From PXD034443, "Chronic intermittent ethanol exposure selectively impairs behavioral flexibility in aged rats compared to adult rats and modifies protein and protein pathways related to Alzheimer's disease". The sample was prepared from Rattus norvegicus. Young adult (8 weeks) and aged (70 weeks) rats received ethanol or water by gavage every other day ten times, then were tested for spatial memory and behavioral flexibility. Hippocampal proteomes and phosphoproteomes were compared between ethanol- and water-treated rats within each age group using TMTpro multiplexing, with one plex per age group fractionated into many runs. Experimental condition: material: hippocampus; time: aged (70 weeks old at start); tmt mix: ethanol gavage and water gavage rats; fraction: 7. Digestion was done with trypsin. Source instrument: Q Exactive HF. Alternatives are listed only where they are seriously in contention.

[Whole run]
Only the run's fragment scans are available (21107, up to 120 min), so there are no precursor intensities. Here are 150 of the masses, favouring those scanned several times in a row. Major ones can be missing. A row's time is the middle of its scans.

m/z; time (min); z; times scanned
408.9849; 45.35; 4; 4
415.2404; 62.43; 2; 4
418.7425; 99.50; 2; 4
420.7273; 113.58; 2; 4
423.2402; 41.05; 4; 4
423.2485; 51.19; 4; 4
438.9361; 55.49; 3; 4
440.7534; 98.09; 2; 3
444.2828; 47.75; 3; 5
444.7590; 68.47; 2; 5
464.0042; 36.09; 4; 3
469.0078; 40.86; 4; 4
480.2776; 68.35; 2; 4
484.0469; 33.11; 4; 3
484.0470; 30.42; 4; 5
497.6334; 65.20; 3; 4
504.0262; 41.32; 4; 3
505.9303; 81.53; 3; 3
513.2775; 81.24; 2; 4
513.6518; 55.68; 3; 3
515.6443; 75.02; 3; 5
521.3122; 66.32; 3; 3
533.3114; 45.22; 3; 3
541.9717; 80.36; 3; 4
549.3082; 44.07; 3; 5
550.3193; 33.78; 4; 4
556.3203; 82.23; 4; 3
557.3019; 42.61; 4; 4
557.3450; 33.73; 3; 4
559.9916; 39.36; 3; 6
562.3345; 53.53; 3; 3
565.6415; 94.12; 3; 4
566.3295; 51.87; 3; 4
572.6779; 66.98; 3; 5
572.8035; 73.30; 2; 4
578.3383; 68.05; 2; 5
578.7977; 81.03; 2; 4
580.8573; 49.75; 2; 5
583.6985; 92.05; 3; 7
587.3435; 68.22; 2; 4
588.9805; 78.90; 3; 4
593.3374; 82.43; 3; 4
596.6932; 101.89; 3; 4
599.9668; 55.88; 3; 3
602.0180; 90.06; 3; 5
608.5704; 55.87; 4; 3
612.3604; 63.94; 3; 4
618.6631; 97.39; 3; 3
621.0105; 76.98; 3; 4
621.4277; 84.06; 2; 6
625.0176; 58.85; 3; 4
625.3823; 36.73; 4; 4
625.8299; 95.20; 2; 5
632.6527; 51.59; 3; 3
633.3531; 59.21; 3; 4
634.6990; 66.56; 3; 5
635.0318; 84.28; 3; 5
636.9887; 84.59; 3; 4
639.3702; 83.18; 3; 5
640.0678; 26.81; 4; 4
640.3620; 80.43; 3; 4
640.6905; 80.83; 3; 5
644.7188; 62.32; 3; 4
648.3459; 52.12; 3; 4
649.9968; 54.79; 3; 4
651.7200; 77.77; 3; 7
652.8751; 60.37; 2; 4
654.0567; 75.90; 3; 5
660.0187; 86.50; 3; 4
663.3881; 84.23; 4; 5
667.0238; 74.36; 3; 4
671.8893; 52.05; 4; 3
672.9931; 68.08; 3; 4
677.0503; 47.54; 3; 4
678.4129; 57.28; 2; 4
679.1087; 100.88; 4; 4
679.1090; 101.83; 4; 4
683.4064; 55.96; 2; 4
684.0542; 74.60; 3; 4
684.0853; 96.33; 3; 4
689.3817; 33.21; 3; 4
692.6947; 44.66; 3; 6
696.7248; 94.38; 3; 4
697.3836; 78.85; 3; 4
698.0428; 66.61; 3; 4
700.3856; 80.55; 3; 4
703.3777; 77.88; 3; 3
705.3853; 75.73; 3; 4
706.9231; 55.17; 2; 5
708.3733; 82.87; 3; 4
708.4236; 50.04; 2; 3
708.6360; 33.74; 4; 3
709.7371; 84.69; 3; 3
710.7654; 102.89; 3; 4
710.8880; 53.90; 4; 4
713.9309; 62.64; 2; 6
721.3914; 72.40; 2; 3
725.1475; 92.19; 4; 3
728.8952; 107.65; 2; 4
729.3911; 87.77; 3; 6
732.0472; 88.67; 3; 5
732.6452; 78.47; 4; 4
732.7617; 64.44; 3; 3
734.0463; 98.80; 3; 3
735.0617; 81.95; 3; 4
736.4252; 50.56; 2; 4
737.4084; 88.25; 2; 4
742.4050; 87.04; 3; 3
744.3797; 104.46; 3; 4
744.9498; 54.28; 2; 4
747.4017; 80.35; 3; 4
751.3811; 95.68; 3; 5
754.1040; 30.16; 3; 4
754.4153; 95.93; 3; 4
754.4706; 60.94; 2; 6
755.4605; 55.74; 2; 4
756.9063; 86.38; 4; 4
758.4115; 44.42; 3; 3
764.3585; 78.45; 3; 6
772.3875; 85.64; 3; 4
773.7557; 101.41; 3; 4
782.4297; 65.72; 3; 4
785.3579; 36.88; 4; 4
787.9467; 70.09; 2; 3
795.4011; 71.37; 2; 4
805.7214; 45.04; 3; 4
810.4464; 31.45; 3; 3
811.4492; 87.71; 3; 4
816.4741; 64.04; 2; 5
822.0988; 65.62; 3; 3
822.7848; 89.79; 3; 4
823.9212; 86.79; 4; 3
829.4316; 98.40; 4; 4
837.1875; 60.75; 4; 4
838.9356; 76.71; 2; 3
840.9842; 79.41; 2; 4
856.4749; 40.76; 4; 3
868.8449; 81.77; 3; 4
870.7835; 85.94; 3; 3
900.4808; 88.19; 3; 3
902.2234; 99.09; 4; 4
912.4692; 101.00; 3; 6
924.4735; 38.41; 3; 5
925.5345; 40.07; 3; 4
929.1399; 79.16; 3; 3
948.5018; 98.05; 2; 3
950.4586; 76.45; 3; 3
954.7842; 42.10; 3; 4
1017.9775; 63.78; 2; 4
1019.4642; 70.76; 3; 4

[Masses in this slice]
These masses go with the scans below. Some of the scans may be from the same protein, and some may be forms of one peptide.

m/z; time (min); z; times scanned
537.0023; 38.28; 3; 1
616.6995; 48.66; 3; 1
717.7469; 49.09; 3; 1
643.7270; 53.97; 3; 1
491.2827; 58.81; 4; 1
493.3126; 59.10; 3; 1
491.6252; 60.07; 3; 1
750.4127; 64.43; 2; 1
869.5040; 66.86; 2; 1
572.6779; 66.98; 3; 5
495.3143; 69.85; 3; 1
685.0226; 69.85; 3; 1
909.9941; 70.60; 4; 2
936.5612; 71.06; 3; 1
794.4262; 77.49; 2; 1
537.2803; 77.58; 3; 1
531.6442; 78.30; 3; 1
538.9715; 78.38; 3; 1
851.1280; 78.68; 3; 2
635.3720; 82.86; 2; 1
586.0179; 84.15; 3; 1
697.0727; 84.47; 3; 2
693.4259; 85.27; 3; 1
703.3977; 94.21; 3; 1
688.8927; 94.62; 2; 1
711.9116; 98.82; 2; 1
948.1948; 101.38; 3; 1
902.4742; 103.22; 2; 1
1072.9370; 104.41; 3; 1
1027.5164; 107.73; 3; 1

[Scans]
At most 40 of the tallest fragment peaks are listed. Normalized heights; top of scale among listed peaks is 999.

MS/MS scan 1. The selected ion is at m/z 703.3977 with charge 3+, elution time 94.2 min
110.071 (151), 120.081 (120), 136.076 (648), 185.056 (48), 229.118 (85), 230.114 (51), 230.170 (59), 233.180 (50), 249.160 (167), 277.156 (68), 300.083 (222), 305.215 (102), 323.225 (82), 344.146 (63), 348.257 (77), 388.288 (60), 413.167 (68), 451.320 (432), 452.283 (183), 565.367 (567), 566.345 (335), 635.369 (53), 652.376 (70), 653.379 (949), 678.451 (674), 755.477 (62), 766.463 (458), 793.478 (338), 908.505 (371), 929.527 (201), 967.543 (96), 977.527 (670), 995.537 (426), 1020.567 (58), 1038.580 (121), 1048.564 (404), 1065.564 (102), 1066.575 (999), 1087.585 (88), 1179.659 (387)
Call: (+304.21)-FILDDSALYLSDK(+304.21) - very high, 99%
What each peak is: 120.081: imm(F); 136.076: imm(Y); 229.118: LD internal; 249.160: LY-CO internal; 277.156: LY internal; 305.215: whole tag; 344.146: LDD internal; 451.320: y1; 452.283: b1; 565.367: b2; 566.345: y2; 635.369: y3-H2O; 653.379: y3; 678.451: b3; 766.463: y4; 793.478: b4; 908.505: b5; 929.527: y5; 967.543: a6; 977.527: b6-H2O; 995.537: b6; 1038.580: a7; 1048.564: b7-H2O; 1066.575: b7; 1179.659: b8

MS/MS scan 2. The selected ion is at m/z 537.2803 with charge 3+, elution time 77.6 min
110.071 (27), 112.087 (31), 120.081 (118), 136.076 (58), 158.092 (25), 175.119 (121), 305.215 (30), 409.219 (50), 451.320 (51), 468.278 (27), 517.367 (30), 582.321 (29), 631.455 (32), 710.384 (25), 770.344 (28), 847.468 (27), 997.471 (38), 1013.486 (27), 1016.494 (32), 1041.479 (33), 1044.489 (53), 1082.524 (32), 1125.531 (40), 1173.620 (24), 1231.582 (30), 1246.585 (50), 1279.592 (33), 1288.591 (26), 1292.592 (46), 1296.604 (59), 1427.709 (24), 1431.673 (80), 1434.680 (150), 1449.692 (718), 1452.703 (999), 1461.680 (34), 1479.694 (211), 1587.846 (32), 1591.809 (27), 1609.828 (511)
Call: (+304.21)-YQNLLNEFSR with a sodium ion in place of a proton (+21.982 Da) (unlocalised) - low, 40%
What each peak is: 112.087: imm(R-NH3); 120.081: imm(F); 136.076: imm(Y); 158.092: y1-NH3; 175.119: y1; 305.215: whole tag; 409.219: y3; 468.278: b1; 710.384: b3; 770.344: y6-NH3; 997.471: y8-NH3; 1125.531: y9-NH3; 1609.828: p

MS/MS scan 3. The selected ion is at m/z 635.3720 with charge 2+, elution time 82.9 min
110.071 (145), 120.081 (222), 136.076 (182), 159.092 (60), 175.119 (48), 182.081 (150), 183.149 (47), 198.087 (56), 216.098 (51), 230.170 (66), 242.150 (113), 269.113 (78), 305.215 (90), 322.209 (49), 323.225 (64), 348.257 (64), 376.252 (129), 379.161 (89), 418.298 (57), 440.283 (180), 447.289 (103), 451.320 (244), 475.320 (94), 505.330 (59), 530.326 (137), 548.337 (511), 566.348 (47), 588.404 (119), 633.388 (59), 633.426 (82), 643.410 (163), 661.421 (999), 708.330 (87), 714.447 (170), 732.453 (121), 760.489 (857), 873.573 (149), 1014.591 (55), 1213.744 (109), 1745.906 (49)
Call: (+304.21)-AATIVLQSY - very high, 99%
What each peak is: 136.076: imm(Y); 182.081: y1; 198.087: QS-H2O internal; 216.098: QS internal; 242.150: LQ internal; 269.113: y2; 305.215: whole tag; 348.257: a1; 376.252: b1; 379.161: y3-H2O; 447.289: b2; 530.326: b3-H2O; 548.337: b3; 633.426: a4; 643.410: b4-H2O; 661.421: b4; 760.489: b5; 873.573: b6

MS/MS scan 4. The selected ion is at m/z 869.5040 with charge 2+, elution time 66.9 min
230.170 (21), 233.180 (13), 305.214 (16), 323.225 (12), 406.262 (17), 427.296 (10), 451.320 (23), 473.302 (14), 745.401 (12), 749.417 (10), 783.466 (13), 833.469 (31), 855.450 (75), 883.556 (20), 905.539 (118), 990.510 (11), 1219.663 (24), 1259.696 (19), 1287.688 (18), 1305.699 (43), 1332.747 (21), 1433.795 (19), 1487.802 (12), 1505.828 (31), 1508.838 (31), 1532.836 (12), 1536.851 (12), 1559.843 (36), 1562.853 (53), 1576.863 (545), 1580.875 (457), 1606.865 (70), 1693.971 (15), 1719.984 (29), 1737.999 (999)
Call: (+304.21)-TIAQDYGVLK(+304.21) with a sodium ion in place of a proton (+21.982 Da) (unlocalised) - low, 40%
What each peak is: 305.214: whole tag; 406.262: b1; 451.320: y1; 855.450: b5; 883.556: y5; 1219.663: y8; 1259.696: a9; 1287.688: b9; 1332.747: y9; 1737.999: p

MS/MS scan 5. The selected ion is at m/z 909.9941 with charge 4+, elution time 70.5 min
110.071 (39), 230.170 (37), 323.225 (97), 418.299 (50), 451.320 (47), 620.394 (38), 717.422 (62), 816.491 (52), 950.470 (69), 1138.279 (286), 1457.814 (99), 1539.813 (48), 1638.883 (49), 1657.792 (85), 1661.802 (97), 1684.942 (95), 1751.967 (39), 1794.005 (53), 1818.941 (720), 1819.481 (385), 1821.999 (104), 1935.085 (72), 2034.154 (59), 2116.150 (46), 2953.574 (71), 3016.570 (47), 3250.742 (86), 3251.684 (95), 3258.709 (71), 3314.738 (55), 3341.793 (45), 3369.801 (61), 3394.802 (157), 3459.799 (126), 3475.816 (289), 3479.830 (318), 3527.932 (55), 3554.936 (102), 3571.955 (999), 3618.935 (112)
Call: unassigned

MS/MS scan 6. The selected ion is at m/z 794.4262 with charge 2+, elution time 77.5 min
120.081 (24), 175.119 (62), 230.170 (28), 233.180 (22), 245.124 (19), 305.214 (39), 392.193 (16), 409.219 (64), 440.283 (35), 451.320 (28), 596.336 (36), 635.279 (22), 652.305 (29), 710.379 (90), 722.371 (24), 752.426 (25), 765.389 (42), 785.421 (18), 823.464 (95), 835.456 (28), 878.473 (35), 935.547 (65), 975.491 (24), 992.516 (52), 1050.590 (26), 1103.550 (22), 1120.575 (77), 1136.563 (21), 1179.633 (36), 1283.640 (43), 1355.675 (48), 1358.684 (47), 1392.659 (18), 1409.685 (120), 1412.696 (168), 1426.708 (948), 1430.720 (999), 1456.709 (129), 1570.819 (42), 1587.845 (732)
Call: (+304.21)-YQNLLNEFSR - very high, 99%
What each peak is: 120.081: imm(F); 175.119: y1; 245.124: y2-NH3; 305.214: whole tag; 392.193: y3-NH3; 409.219: y3; 440.283: a1; 596.336: b2; 635.279: y5-NH3; 652.305: y5; 710.379: b3; 765.389: y6; 785.421: p-H2O 2+; 823.464: b4; 878.473: y7; 975.491: y8-NH3; 992.516: y8; 1050.590: b6; 1103.550: y9-NH3; 1120.575: y9; 1179.633: b7; 1587.845: p

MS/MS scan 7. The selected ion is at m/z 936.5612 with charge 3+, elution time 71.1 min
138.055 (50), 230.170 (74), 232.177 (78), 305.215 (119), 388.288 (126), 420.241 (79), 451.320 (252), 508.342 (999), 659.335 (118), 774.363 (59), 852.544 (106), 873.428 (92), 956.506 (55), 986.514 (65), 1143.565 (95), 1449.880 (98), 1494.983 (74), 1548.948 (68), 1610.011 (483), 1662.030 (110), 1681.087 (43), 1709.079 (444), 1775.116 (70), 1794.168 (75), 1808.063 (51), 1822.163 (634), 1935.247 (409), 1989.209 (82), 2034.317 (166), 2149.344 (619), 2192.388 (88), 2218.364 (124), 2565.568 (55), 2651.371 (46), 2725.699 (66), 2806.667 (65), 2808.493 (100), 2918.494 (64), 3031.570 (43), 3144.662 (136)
Call: (+304.21)-DK(+304.21)PLK(+304.21)DVIIVDC(+47.98)GK(+304.21) - high, 90%
What each peak is: 305.215: whole tag; 420.241: b1; 451.320: y1; 508.342: y2; 659.335: y3; 774.363: y4; 852.544: b2; 873.428: y5; 986.514: y6; 1494.983: b5; 1610.011: b6; 1681.087: a7; 1709.079: b7; 1794.168: a8; 1822.163: b8; 1935.247: b9; 2034.317: b10; 2149.344: b11

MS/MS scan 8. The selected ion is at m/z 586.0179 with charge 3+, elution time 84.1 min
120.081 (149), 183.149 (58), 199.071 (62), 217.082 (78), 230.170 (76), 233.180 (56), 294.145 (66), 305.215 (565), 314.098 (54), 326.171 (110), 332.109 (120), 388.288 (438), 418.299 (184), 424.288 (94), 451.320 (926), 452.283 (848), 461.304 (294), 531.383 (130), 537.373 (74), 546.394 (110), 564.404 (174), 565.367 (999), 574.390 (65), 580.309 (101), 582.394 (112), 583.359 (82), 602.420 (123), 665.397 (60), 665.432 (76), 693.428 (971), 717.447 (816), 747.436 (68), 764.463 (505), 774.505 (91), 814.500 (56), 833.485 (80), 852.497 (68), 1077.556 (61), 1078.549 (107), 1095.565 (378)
Call: (+304.21)-LRLSERN(+0.98)MK(+304.21) - high, 90%
What each peak is: 305.215: whole tag; 418.299: b1; 451.320: y1; 452.283: b5 2+

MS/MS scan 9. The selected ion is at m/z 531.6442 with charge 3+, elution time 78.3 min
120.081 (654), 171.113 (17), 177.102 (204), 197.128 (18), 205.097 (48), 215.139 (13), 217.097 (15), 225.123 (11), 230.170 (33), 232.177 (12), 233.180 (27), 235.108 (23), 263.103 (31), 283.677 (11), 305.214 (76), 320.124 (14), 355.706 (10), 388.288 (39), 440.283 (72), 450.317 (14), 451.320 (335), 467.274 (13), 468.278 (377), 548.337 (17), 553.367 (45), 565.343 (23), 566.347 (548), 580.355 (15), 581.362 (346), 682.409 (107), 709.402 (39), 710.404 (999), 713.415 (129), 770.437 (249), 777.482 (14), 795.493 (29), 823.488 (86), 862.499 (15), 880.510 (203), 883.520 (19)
Call: (+304.21)-YIEIGFDK(+304.21) - very high, 99%
What each peak is: 120.081: imm(F); 171.113: IG internal; 177.102: GF-CO internal; 205.097: GF internal; 235.108: FD-CO internal; 263.103: FD internal; 283.677: y2 2+; 305.214: whole tag; 320.124: GFD internal; 440.283: a1; 451.320: y1; 468.278: b1; 548.337: y2-H2O; 553.367: a2; 566.347: y2; 581.362: b2; 682.409: a3; 710.404: b3; 713.415: y3; 770.437: y4; 795.493: a4; 823.488: b4; 862.499: b5-H2O; 880.510: b5; 883.520: y5

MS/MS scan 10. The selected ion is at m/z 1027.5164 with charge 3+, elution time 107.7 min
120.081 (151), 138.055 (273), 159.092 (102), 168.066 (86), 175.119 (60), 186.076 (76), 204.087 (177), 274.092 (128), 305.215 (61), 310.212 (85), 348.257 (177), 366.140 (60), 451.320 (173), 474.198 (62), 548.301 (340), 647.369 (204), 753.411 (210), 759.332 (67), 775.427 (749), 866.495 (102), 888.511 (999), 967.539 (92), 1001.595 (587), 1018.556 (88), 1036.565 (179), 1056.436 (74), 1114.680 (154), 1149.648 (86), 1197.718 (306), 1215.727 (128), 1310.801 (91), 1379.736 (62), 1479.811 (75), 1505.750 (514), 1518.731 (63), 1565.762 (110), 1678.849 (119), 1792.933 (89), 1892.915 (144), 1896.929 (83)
Call: (+304.21)-ETFALTSLETVTEALLEIM(+15.99)EAC(+57.02)MR at M+2 - low, 45%; (+304.21)-ETFALTSLETVTEALLEIMEAC(+57.02)M(+15.99)R at M+2 - very low, 15%
What each peak is, assuming the first: 120.081: imm(F); 175.119: y1; 305.215: whole tag; 753.411: b4; 866.495: b5; 967.539: b6; 1036.565: b7-H2O; 1149.648: b8-H2O; 1379.736: b10-H2O; 1518.731: y13-CH4SO

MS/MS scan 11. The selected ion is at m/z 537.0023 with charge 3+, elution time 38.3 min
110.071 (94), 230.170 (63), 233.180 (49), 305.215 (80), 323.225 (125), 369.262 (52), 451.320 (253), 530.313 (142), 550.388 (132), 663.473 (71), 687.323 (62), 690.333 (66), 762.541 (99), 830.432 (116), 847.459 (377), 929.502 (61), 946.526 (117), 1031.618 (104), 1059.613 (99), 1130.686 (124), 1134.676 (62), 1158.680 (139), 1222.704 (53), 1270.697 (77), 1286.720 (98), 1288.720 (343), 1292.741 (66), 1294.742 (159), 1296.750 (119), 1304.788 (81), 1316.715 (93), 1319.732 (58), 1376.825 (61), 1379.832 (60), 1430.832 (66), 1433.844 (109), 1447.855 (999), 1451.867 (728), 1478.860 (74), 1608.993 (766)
Call: (+304.21)-SRPSDVIVK(+304.21) - very high, 99%
What each peak is: 305.215: whole tag; 451.320: y1; 530.313: b7 2+; 550.388: y2; 663.473: y3; 762.541: y4; 830.432: b5-NH3; 847.459: b5; 929.502: b6-NH3; 946.526: b6; 1031.618: a7; 1059.613: b7; 1130.686: a8; 1158.680: b8; 1608.993: p

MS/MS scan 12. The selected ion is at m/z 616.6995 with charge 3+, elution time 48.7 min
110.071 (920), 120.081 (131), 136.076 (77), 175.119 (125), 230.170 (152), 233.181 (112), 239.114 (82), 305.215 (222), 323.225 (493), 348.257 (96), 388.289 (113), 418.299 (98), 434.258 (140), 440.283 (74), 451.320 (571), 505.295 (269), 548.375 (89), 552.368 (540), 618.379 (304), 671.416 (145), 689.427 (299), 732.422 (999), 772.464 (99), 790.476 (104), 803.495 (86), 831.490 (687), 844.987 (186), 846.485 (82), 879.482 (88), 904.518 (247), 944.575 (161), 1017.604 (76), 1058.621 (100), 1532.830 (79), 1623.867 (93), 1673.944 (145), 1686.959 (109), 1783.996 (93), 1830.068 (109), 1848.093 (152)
Call: (+304.21)-EALNVINTHTK(+304.21) - very high, 99%
What each peak is: 110.071: imm(H); 239.114: TH internal; 305.215: whole tag; 434.258: b1; 451.320: y1; 505.295: b2; 552.368: y2; 618.379: b3; 671.416: y3-H2O; 689.427: y3; 732.422: b4; 772.464: y4-H2O; 790.476: y4; 803.495: a5; 831.490: b5; 904.518: y5; 944.575: b6; 1017.604: y6; 1058.621: b7; 1848.093: p

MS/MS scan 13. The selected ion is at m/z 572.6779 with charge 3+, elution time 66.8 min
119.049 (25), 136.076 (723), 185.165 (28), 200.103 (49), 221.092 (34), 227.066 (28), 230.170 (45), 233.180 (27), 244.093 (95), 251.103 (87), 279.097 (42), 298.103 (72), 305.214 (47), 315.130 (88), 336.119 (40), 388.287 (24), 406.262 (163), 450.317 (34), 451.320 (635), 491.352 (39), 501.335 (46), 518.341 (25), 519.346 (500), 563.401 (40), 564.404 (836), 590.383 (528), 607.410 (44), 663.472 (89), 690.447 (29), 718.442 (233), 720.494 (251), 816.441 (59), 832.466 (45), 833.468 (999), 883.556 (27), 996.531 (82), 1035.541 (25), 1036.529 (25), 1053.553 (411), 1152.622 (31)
Call: (+304.21)-TIAQDYGVLK(+304.21) - very high, 99%
What each peak is: 136.076: imm(Y); 200.103: AQ internal; 221.092: YG internal; 244.093: QD internal; 251.103: DY-CO internal; 279.097: DY internal; 305.214: whole tag; 315.130: AQD internal; 336.119: DYG internal; 406.262: b1; 451.320: y1; 491.352: a2; 501.335: b2-H2O; 519.346: b2; 564.404: y2; 590.383: b3; 663.472: y3; 690.447: a4; 718.442: b4; 720.494: y4; 816.441: b5-NH3; 833.468: b5; 883.556: y5; 996.531: b6; 1035.541: b7-H2O; 1036.529: b7-NH3; 1053.553: b7; 1152.622: b8

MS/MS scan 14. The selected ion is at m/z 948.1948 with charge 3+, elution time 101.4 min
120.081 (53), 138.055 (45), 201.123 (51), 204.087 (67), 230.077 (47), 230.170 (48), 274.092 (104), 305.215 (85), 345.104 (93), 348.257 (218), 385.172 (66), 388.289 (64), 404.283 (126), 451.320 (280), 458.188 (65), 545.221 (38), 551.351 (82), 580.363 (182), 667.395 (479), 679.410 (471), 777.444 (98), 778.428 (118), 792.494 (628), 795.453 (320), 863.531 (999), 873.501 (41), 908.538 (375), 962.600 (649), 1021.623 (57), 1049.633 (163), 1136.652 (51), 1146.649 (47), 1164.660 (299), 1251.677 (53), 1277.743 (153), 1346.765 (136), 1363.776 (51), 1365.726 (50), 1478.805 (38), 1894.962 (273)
Call: (+304.21)-VFQLAVSDLSLNDDILQSEK(+304.21) - very high, 99%
What each peak is: 120.081: imm(F); 201.123: LS internal; 230.077: ND internal; 305.215: whole tag; 345.104: NDD internal; 404.283: b1; 451.320: y1; 458.188: LNDD internal; 551.351: b2; 580.363: y2; 667.395: y3; 679.410: b3; 777.444: y4-H2O; 778.428: y4-NH3; 792.494: b4; 795.453: y4; 863.531: b5; 908.538: y5; 962.600: b6; 1021.623: y6; 1049.633: b7; 1136.652: y7; 1146.649: b8-H2O; 1164.660: b8; 1251.677: y8; 1277.743: b9; 1346.765: b10-H2O; 1365.726: y9; 1478.805: y10

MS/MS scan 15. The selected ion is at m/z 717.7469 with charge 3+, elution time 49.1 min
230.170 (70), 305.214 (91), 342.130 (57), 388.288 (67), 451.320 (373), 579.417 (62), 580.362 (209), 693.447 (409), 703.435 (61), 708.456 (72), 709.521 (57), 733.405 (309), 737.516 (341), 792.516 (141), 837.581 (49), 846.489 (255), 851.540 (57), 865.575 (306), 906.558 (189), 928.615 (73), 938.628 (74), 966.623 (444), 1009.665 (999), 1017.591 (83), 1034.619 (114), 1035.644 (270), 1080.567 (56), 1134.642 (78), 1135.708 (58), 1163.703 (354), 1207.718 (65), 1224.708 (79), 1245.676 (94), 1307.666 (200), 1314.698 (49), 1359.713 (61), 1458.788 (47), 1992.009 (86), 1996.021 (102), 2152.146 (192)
Call: (+304.21)-K(+304.21)QTC(+47.98)QNVLEK(+304.21) - high, 90%
What each peak is: 305.214: whole tag; 451.320: y1; 580.362: y2; 693.447: y3; 709.521: a1; 737.516: b1; 792.516: y4; 837.581: a2; 865.575: b2; 906.558: y5; 938.628: a3; 966.623: b3; 1017.591: y6-NH3; 1034.619: y6; 1245.676: b5; 1359.713: b6; 1458.788: b7

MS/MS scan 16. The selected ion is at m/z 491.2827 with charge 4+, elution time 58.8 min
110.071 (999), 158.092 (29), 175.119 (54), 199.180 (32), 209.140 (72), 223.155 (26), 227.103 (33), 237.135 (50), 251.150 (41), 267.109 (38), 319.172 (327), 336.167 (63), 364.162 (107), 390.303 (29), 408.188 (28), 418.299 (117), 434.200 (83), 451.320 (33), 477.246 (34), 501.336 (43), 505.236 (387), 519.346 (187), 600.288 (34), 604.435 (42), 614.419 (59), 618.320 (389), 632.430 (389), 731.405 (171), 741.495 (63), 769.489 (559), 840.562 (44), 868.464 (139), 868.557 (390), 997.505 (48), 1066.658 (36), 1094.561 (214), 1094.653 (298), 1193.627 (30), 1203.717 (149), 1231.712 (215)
Call: (+304.21)-ITLHVPEHLIADGSR - very high, 99%
What each peak is: 110.071: imm(H); 158.092: y1-NH3; 175.119: y1; 209.140: HV-CO internal; 223.155: LH-CO internal; 227.103: PE internal; 237.135: HV internal; 251.150: LH internal; 267.109: EH internal; 319.172: y3; 364.162: PEH internal; 390.303: a1; 418.299: b1; 434.200: y4; 477.246: PEHL internal; 501.336: b2-H2O; 505.236: y5; 519.346: b2; 604.435: a3; 614.419: b3-H2O; 618.320: y6; 632.430: b3; 731.405: y7; 741.495: a4; 769.489: b4; 840.562: a5; 868.464: y8; 868.557: b5; 997.505: y9; 1066.658: a7; 1094.561: y10; 1094.653: b7; 1193.627: y11; 1203.717: a8; 1231.712: b8

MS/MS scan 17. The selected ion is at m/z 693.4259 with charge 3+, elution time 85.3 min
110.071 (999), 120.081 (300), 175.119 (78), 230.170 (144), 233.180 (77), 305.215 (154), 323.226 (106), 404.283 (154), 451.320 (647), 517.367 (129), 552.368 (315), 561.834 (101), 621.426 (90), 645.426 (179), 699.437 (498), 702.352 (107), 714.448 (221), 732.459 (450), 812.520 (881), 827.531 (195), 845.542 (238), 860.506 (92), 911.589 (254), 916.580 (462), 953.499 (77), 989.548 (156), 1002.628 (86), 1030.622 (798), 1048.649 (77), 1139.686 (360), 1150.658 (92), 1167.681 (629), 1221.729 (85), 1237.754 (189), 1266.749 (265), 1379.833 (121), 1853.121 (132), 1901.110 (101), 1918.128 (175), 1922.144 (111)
Call: (+304.21)-VLQSIANHVLFTK(+304.21) - very high, 99%
What each peak is: 110.071: imm(H); 120.081: imm(F); 305.215: whole tag; 404.283: b1; 451.320: y1; 517.367: b2; 552.368: y2; 645.426: b3; 699.437: y3; 714.448: b4-H2O; 732.459: b4; 812.520: y4; 827.531: b5-H2O; 845.542: b5; 911.589: y5; 916.580: b6; 1002.628: a7; 1030.622: b7; 1048.649: y6; 1139.686: a8; 1150.658: b8-NH3; 1167.681: b8; 1266.749: b9; 1379.833: b10

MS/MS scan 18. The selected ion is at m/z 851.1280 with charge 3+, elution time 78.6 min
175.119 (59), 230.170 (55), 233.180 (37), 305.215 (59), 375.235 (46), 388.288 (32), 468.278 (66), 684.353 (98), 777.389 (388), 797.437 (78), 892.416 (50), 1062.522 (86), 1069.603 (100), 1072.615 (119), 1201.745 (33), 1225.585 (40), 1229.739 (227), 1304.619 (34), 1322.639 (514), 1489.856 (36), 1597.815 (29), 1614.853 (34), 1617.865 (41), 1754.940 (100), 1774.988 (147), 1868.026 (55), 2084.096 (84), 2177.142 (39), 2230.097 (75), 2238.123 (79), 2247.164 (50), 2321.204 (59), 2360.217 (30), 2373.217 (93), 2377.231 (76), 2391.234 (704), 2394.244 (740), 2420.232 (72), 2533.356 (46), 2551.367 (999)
Call: (+304.21)-YSEIK(+304.21)PYGLDWSELSR - very high, 99%
What each peak is: 175.119: y1; 305.215: whole tag; 375.235: y3; 468.278: b1; 684.353: b3; 777.389: y6; 797.437: b4; 892.416: y7; 1062.522: y9; 1201.745: a5; 1225.585: y10; 1229.739: b5; 1304.619: y11-H2O; 1322.639: y11; 1489.856: b7; 1754.940: y12; 1774.988: b10; 1868.026: y13; 2084.096: y15; 2177.142: b13; 2360.217: b15-NH3; 2551.367: p

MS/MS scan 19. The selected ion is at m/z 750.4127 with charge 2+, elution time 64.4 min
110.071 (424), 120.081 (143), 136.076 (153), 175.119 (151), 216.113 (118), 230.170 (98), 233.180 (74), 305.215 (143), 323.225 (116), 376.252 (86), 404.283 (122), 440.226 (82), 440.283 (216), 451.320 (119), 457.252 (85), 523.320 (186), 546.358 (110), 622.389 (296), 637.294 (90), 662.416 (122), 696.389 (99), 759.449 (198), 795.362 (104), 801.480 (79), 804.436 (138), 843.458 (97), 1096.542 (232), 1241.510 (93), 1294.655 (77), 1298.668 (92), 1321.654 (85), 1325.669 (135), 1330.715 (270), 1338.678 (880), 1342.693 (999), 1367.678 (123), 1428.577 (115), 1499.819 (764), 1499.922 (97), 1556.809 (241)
Call: (+304.21)-VYEFVTPGGAR - very high, 99%
What each peak is: 120.081: imm(F); 136.076: imm(Y); 175.119: y1; 305.215: whole tag; 404.283: b1; 440.226: y5-NH3; 457.252: y5; 696.389: b3; 804.436: y8; 843.458: b4; 1096.542: y10; 1499.819: p

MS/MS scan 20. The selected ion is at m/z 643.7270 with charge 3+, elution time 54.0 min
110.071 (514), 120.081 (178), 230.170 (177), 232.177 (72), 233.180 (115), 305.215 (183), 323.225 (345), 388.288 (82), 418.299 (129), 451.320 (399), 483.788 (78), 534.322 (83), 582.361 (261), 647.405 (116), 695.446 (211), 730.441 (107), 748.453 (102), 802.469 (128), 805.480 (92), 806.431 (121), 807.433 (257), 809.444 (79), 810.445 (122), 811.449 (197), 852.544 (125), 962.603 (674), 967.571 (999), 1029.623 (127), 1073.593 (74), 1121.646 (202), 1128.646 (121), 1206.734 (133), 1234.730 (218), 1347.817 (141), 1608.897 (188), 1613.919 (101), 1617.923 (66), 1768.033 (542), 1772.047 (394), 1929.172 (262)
Call: (+304.21)-K(+304.21)DDPGIIMK(+304.21) - very high, 99%
What each peak is: 305.215: whole tag; 451.320: y1; 582.361: y2; 695.446: y3; 852.544: b2; 962.603: y6; 967.571: b3; 1121.646: b5; 1206.734: a6; 1234.730: b6; 1347.817: b7; 1929.172: p

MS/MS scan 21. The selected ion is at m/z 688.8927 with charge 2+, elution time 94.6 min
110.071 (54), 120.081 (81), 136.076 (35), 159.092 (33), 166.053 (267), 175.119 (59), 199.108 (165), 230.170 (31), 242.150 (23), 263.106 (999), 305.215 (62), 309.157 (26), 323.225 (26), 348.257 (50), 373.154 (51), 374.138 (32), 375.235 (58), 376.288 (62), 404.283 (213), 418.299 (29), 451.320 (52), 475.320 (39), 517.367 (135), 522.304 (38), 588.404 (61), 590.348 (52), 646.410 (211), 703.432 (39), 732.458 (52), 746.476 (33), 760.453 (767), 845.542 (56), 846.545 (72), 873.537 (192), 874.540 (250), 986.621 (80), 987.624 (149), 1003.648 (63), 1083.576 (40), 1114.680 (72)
Call: (+304.21)-VLENILQPM(+15.99) - very high, 99%
What each peak is: 166.053: y1; 199.108: y2-CH4SO; 242.150: LQ internal; 263.106: y2; 305.215: whole tag; 373.154: y3-H2O; 374.138: y3-NH3; 376.288: a1; 404.283: b1; 517.367: b2; 646.410: b3; 732.458: a4; 760.453: b4; 845.542: a5; 873.537: b5; 986.621: b6; 1114.680: b7

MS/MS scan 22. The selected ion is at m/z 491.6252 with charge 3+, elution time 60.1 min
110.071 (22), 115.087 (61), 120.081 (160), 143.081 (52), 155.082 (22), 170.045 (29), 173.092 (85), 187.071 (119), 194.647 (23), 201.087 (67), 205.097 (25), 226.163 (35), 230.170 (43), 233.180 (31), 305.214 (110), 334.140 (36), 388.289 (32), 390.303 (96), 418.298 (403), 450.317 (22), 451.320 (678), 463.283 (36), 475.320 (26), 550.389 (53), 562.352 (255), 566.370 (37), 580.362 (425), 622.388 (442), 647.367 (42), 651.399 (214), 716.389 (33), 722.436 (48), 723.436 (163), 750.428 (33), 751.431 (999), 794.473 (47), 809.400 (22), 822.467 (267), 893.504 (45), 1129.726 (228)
Call: (+304.21)-IFGEAAEK(+304.21) - very high, 98%
What each peak is: 115.087: AA-CO internal; 120.081: imm(F); 143.081: AA internal; 173.092: EA-CO internal; 187.071: GE internal; 201.087: EA internal; 205.097: FG internal; 226.163: y1 2+; 305.214: whole tag; 334.140: FGE internal; 390.303: a1; 418.298: b1; 451.320: y1; 562.352: y2-H2O; 580.362: y2; 622.388: b3; 651.399: y3; 722.436: y4; 723.436: a4; 751.431: b4; 794.473: a5; 822.467: b5; 893.504: b6

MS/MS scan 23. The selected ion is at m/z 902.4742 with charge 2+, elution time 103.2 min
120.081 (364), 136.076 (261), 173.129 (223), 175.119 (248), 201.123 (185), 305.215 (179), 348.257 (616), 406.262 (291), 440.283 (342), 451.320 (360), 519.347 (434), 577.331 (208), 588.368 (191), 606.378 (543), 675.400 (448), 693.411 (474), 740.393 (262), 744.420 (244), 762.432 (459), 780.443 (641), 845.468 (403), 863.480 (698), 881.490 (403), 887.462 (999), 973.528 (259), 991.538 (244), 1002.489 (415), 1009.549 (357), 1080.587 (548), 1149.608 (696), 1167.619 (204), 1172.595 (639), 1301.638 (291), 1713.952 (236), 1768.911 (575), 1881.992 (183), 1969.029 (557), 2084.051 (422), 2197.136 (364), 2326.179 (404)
Call: not identified

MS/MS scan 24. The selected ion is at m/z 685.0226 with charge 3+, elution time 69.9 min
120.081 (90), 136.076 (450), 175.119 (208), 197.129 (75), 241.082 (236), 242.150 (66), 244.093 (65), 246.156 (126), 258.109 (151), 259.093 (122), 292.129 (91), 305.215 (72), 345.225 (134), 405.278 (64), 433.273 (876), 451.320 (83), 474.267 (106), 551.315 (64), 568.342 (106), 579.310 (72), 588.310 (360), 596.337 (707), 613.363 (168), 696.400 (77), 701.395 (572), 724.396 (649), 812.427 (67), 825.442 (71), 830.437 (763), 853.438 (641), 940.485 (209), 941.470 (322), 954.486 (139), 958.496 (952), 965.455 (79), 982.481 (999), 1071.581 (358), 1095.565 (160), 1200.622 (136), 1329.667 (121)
Call: (+304.21)-QYQEEIQELNEVAR - very high, 99%
What each peak is: 136.076: imm(Y); 175.119: y1; 241.082: EE-H2O internal; 242.150: IQ internal; 244.093: NE internal; 246.156: y2; 258.109: QE internal; 259.093: EE internal; 292.129: YQ internal; 305.215: whole tag; 345.225: y3; 405.278: a1; 433.273: b1; 474.267: y4; 568.342: a2; 579.310: b2-NH3; 588.310: y5; 596.337: b2; 696.400: a3; 701.395: y6; 724.396: b3; 812.427: y7-H2O; 825.442: a4; 830.437: y7; 853.438: b4; 940.485: y8-H2O; 941.470: y8-NH3; 954.486: a5; 958.496: y8; 965.455: b5-NH3; 982.481: b5; 1071.581: y9; 1095.565: b6; 1200.622: y10; 1329.667: y11

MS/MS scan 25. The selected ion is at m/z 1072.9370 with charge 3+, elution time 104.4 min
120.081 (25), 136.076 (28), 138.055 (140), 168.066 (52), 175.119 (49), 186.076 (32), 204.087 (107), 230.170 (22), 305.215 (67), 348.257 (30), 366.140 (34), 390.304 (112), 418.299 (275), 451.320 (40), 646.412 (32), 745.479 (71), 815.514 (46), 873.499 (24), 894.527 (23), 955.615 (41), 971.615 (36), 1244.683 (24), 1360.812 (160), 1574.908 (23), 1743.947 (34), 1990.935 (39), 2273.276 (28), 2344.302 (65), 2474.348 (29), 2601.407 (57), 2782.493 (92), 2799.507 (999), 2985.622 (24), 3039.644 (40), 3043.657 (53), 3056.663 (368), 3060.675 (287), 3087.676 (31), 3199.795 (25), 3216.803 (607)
Call: (+304.21)-IPTGAEASNVLVGEVDFLERPIIAFVR - high, 90%
What each peak is: 120.081: imm(F); 175.119: y1; 305.215: whole tag; 390.304: a1; 418.299: b1; 815.514: y7; 873.499: b6; 971.615: y8; 1244.683: b10; 1360.812: y11; 1574.908: y13; 1743.947: y15-NH3; 2273.276: y20; 2344.302: y21; 2601.407: y24; 2782.493: y26-NH3; 2799.507: y26; 3216.803: p

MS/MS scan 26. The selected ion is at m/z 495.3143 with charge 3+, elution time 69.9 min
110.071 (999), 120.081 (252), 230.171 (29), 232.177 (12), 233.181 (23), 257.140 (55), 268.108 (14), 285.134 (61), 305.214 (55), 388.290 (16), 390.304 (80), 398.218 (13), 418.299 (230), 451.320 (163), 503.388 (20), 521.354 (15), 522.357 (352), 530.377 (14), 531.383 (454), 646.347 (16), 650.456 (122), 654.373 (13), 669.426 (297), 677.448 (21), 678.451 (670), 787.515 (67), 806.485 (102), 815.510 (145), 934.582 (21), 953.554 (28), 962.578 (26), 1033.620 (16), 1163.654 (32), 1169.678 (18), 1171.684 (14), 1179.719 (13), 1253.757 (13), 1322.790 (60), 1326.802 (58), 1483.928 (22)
Call: (+304.21)-ILFHFAK(+304.21) - very high, 99%
What each peak is: 110.071: imm(H); 120.081: imm(F); 257.140: FH-CO internal; 285.134: FH internal; 305.214: whole tag; 390.304: a1; 398.218: LFH internal; 418.299: b1; 451.320: y1; 503.388: a2; 522.357: y2; 531.383: b2; 650.456: a3; 669.426: y3; 678.451: b3; 787.515: a4; 806.485: y4; 815.510: b4; 934.582: a5; 953.554: y5; 962.578: b5; 1033.620: b6; 1483.928: p

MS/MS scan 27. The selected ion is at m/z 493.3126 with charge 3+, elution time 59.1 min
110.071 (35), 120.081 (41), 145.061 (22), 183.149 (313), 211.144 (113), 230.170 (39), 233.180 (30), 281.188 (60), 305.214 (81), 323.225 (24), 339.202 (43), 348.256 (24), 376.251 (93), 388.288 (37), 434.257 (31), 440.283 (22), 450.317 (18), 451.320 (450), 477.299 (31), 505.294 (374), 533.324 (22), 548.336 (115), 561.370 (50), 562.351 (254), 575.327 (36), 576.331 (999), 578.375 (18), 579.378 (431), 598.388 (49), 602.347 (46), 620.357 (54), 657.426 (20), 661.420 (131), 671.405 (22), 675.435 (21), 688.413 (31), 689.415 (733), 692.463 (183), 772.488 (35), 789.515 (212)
Call: (+304.21)-AEALPLQK(+304.21) - very high, 99%
What each peak is: 183.149: LP-CO internal; 211.144: LP internal; 305.214: whole tag; 339.202: PLQ internal; 348.256: a1; 376.251: b1; 451.320: y1; 477.299: a2; 505.294: b2; 548.336: a3; 561.370: y2-H2O; 562.351: y2-NH3; 576.331: b3; 579.378: y2; 661.420: a4; 671.405: b4-H2O; 675.435: y3-NH3; 689.415: b4; 692.463: y3; 772.488: y4-NH3; 789.515: y4

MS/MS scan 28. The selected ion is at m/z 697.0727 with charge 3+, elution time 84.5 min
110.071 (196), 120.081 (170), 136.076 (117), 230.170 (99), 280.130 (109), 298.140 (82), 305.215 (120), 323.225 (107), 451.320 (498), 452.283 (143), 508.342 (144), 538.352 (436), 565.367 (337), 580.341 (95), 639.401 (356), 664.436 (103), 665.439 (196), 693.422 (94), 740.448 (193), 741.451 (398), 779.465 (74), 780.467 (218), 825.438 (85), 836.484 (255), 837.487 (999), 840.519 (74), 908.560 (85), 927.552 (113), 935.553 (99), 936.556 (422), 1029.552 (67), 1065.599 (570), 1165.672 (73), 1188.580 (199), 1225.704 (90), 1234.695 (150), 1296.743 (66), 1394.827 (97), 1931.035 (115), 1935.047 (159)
Call: (+304.21)-FIVDGVEVSVTTSK(+304.21) - very high, 99%
What each peak is: 120.081: imm(F); 305.215: whole tag; 451.320: y1; 452.283: b1; 538.352: y2; 565.367: b2; 639.401: y3; 664.436: b3; 740.448: y4; 779.465: b4; 836.484: b5; 935.553: b6

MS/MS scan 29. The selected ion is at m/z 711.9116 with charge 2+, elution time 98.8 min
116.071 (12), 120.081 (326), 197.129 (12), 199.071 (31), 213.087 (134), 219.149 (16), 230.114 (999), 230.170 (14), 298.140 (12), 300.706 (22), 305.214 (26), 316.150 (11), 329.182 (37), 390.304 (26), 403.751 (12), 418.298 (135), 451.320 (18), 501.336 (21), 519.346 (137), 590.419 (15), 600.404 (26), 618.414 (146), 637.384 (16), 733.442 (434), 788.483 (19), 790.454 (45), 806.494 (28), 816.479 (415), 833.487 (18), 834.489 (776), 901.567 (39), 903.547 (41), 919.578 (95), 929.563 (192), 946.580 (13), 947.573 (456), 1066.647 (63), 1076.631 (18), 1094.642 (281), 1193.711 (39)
Call: (+304.21)-LTVDTIFVPN - very high, 99%
What each peak is: 120.081: imm(F); 197.129: VP internal; 213.087: y2-NH3; 230.114: y2; 298.140: TVD-H2O internal; 305.214: whole tag; 316.150: TVD internal; 329.182: y3; 390.304: a1; 418.298: b1; 501.336: b2-H2O; 519.346: b2; 590.419: a3; 600.404: b3-H2O; 618.414: b3; 733.442: b4; 806.494: a5; 816.479: b5-H2O; 834.489: b5; 919.578: a6; 929.563: b6-H2O; 947.573: b6; 1066.647: a7; 1076.631: b7-H2O; 1094.642: b7; 1193.711: b8

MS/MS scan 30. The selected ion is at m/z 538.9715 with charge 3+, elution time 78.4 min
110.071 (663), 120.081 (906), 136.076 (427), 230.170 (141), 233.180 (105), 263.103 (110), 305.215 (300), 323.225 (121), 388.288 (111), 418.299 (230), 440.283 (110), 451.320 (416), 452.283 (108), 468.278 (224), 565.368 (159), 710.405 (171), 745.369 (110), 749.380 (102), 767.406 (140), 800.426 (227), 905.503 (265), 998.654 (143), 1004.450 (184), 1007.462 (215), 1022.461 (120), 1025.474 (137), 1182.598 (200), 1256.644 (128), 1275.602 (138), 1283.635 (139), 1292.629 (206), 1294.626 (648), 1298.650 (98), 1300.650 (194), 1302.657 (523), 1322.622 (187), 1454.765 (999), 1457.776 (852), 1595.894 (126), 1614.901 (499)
Call: no confident match

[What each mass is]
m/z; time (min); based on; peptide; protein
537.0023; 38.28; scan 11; (+304.21)-SRPSDVIVK(+304.21); Astn1
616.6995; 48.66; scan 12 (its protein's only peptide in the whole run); (+304.21)-EALNVINTHTK(+304.21); Signal recognition particle subunit SRP72 (A6JCW4) (rests on one peptide)
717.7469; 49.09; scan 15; (+304.21)-K(+304.21)QTC(+47.98)QNVLEK(+304.21); Myo5a
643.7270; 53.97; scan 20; (+304.21)-K(+304.21)DDPGIIMK(+304.21); Fgfr1op2
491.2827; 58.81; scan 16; (+304.21)-ITLHVPEHLIADGSR; Astn1
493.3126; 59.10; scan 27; (+304.21)-AEALPLQK(+304.21); Itga6
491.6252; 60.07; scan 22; (+304.21)-IFGEAAEK(+304.21); Nf1
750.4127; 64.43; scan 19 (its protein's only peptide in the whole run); (+304.21)-VYEFVTPGGAR; Irf3 (rests on one peptide)
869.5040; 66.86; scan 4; (+304.21)-TIAQDYGVLK(+304.21) with a sodium ion in place of a proton (+21.982 Da) (unlocalised) (only a guess); Prdx1, if the peptide is right
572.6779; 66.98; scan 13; (+304.21)-TIAQDYGVLK(+304.21); Prdx1
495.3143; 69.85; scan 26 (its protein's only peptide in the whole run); (+304.21)-ILFHFAK(+304.21); Gga3 (rests on one peptide)
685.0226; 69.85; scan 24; (+304.21)-QYQEEIQELNEVAR; Fgfr1op2
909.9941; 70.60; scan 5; unknown; -
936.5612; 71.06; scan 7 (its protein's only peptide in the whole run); (+304.21)-DK(+304.21)PLK(+304.21)DVIIVDC(+47.98)GK(+304.21); Ppib (rests on one peptide)
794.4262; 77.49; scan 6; (+304.21)-YQNLLNEFSR; Myo5a
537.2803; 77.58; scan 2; (+304.21)-YQNLLNEFSR with a sodium ion in place of a proton (+21.982 Da); the site is not settled (only a guess); Myo5a, if the peptide is right
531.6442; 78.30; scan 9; (+304.21)-YIEIGFDK(+304.21); Myo5a (or a close relative)
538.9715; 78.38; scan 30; unknown; -
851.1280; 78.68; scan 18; (+304.21)-YSEIK(+304.21)PYGLDWSELSR; Astn1
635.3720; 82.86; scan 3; (+304.21)-AATIVLQSY; Myo5a
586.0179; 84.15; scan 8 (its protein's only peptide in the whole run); (+304.21)-LRLSERN(+0.98)MK(+304.21); Ppib (rests on one peptide)
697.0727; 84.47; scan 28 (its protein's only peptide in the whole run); (+304.21)-FIVDGVEVSVTTSK(+304.21); Slk (rests on one peptide)
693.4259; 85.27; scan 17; (+304.21)-VLQSIANHVLFTK(+304.21); Nf1
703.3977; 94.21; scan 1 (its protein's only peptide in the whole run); (+304.21)-FILDDSALYLSDK(+304.21); Atg2a (rests on one peptide)
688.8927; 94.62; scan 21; (+304.21)-VLENILQPM(+15.99); Myo5a
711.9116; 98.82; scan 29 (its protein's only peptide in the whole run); (+304.21)-LTVDTIFVPN; Vdac3 (rests on one peptide)
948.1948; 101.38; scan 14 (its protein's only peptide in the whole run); (+304.21)-VFQLAVSDLSLNDDILQSEK(+304.21); Grid1 (rests on one peptide)
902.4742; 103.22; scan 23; unknown; -
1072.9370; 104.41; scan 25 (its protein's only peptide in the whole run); (+304.21)-IPTGAEASNVLVGEVDFLERPIIAFVR; Slc4a7 (or a close relative) (rests on one peptide)
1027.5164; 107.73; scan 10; (+304.21)-ETFALTSLETVTEALLEIM(+15.99)EAC(+57.02)MR at M+2 (only a guess); Nf1, if the peptide is right

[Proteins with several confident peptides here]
- Scans 3, 6, 9, 15 and 21: 5 peptides of Unconventional myosin-Va (Myo5a, Q9QYF3). These scans cover residues 223-230, 724-733, 839-847, 1078-1087 and 1589-1597 of its 1828 residues. 1 of the peptides could also come from a close relative. Scan 2 may belong here too.
- Scans 7 and 8: 2 peptides of Peptidyl-prolyl cis-trans isomerase B (Ppib, P24368). These scans cover residues 2-10 and 191-204 of its 216 residues.
- Scans 11, 16 and 18: 3 peptides of RCG46046 (Astn1, A6ID38). These scans cover residues 412-426, 1142-1150 and 1263-1278 of its 1302 residues.
- Scans 17 and 22: 2 peptides of Neurofibromin (Nf1, P97526). These scans cover residues 70-77 and 1426-1438 of its 2820 residues. Scan 10 may belong here too.
- Scans 20 and 24: 2 peptides of FGFR1 oncogene partner 2 homolog (Fgfr1op2, Q6TA25). These scans cover residues 45-58 and 117-125 of its 253 residues.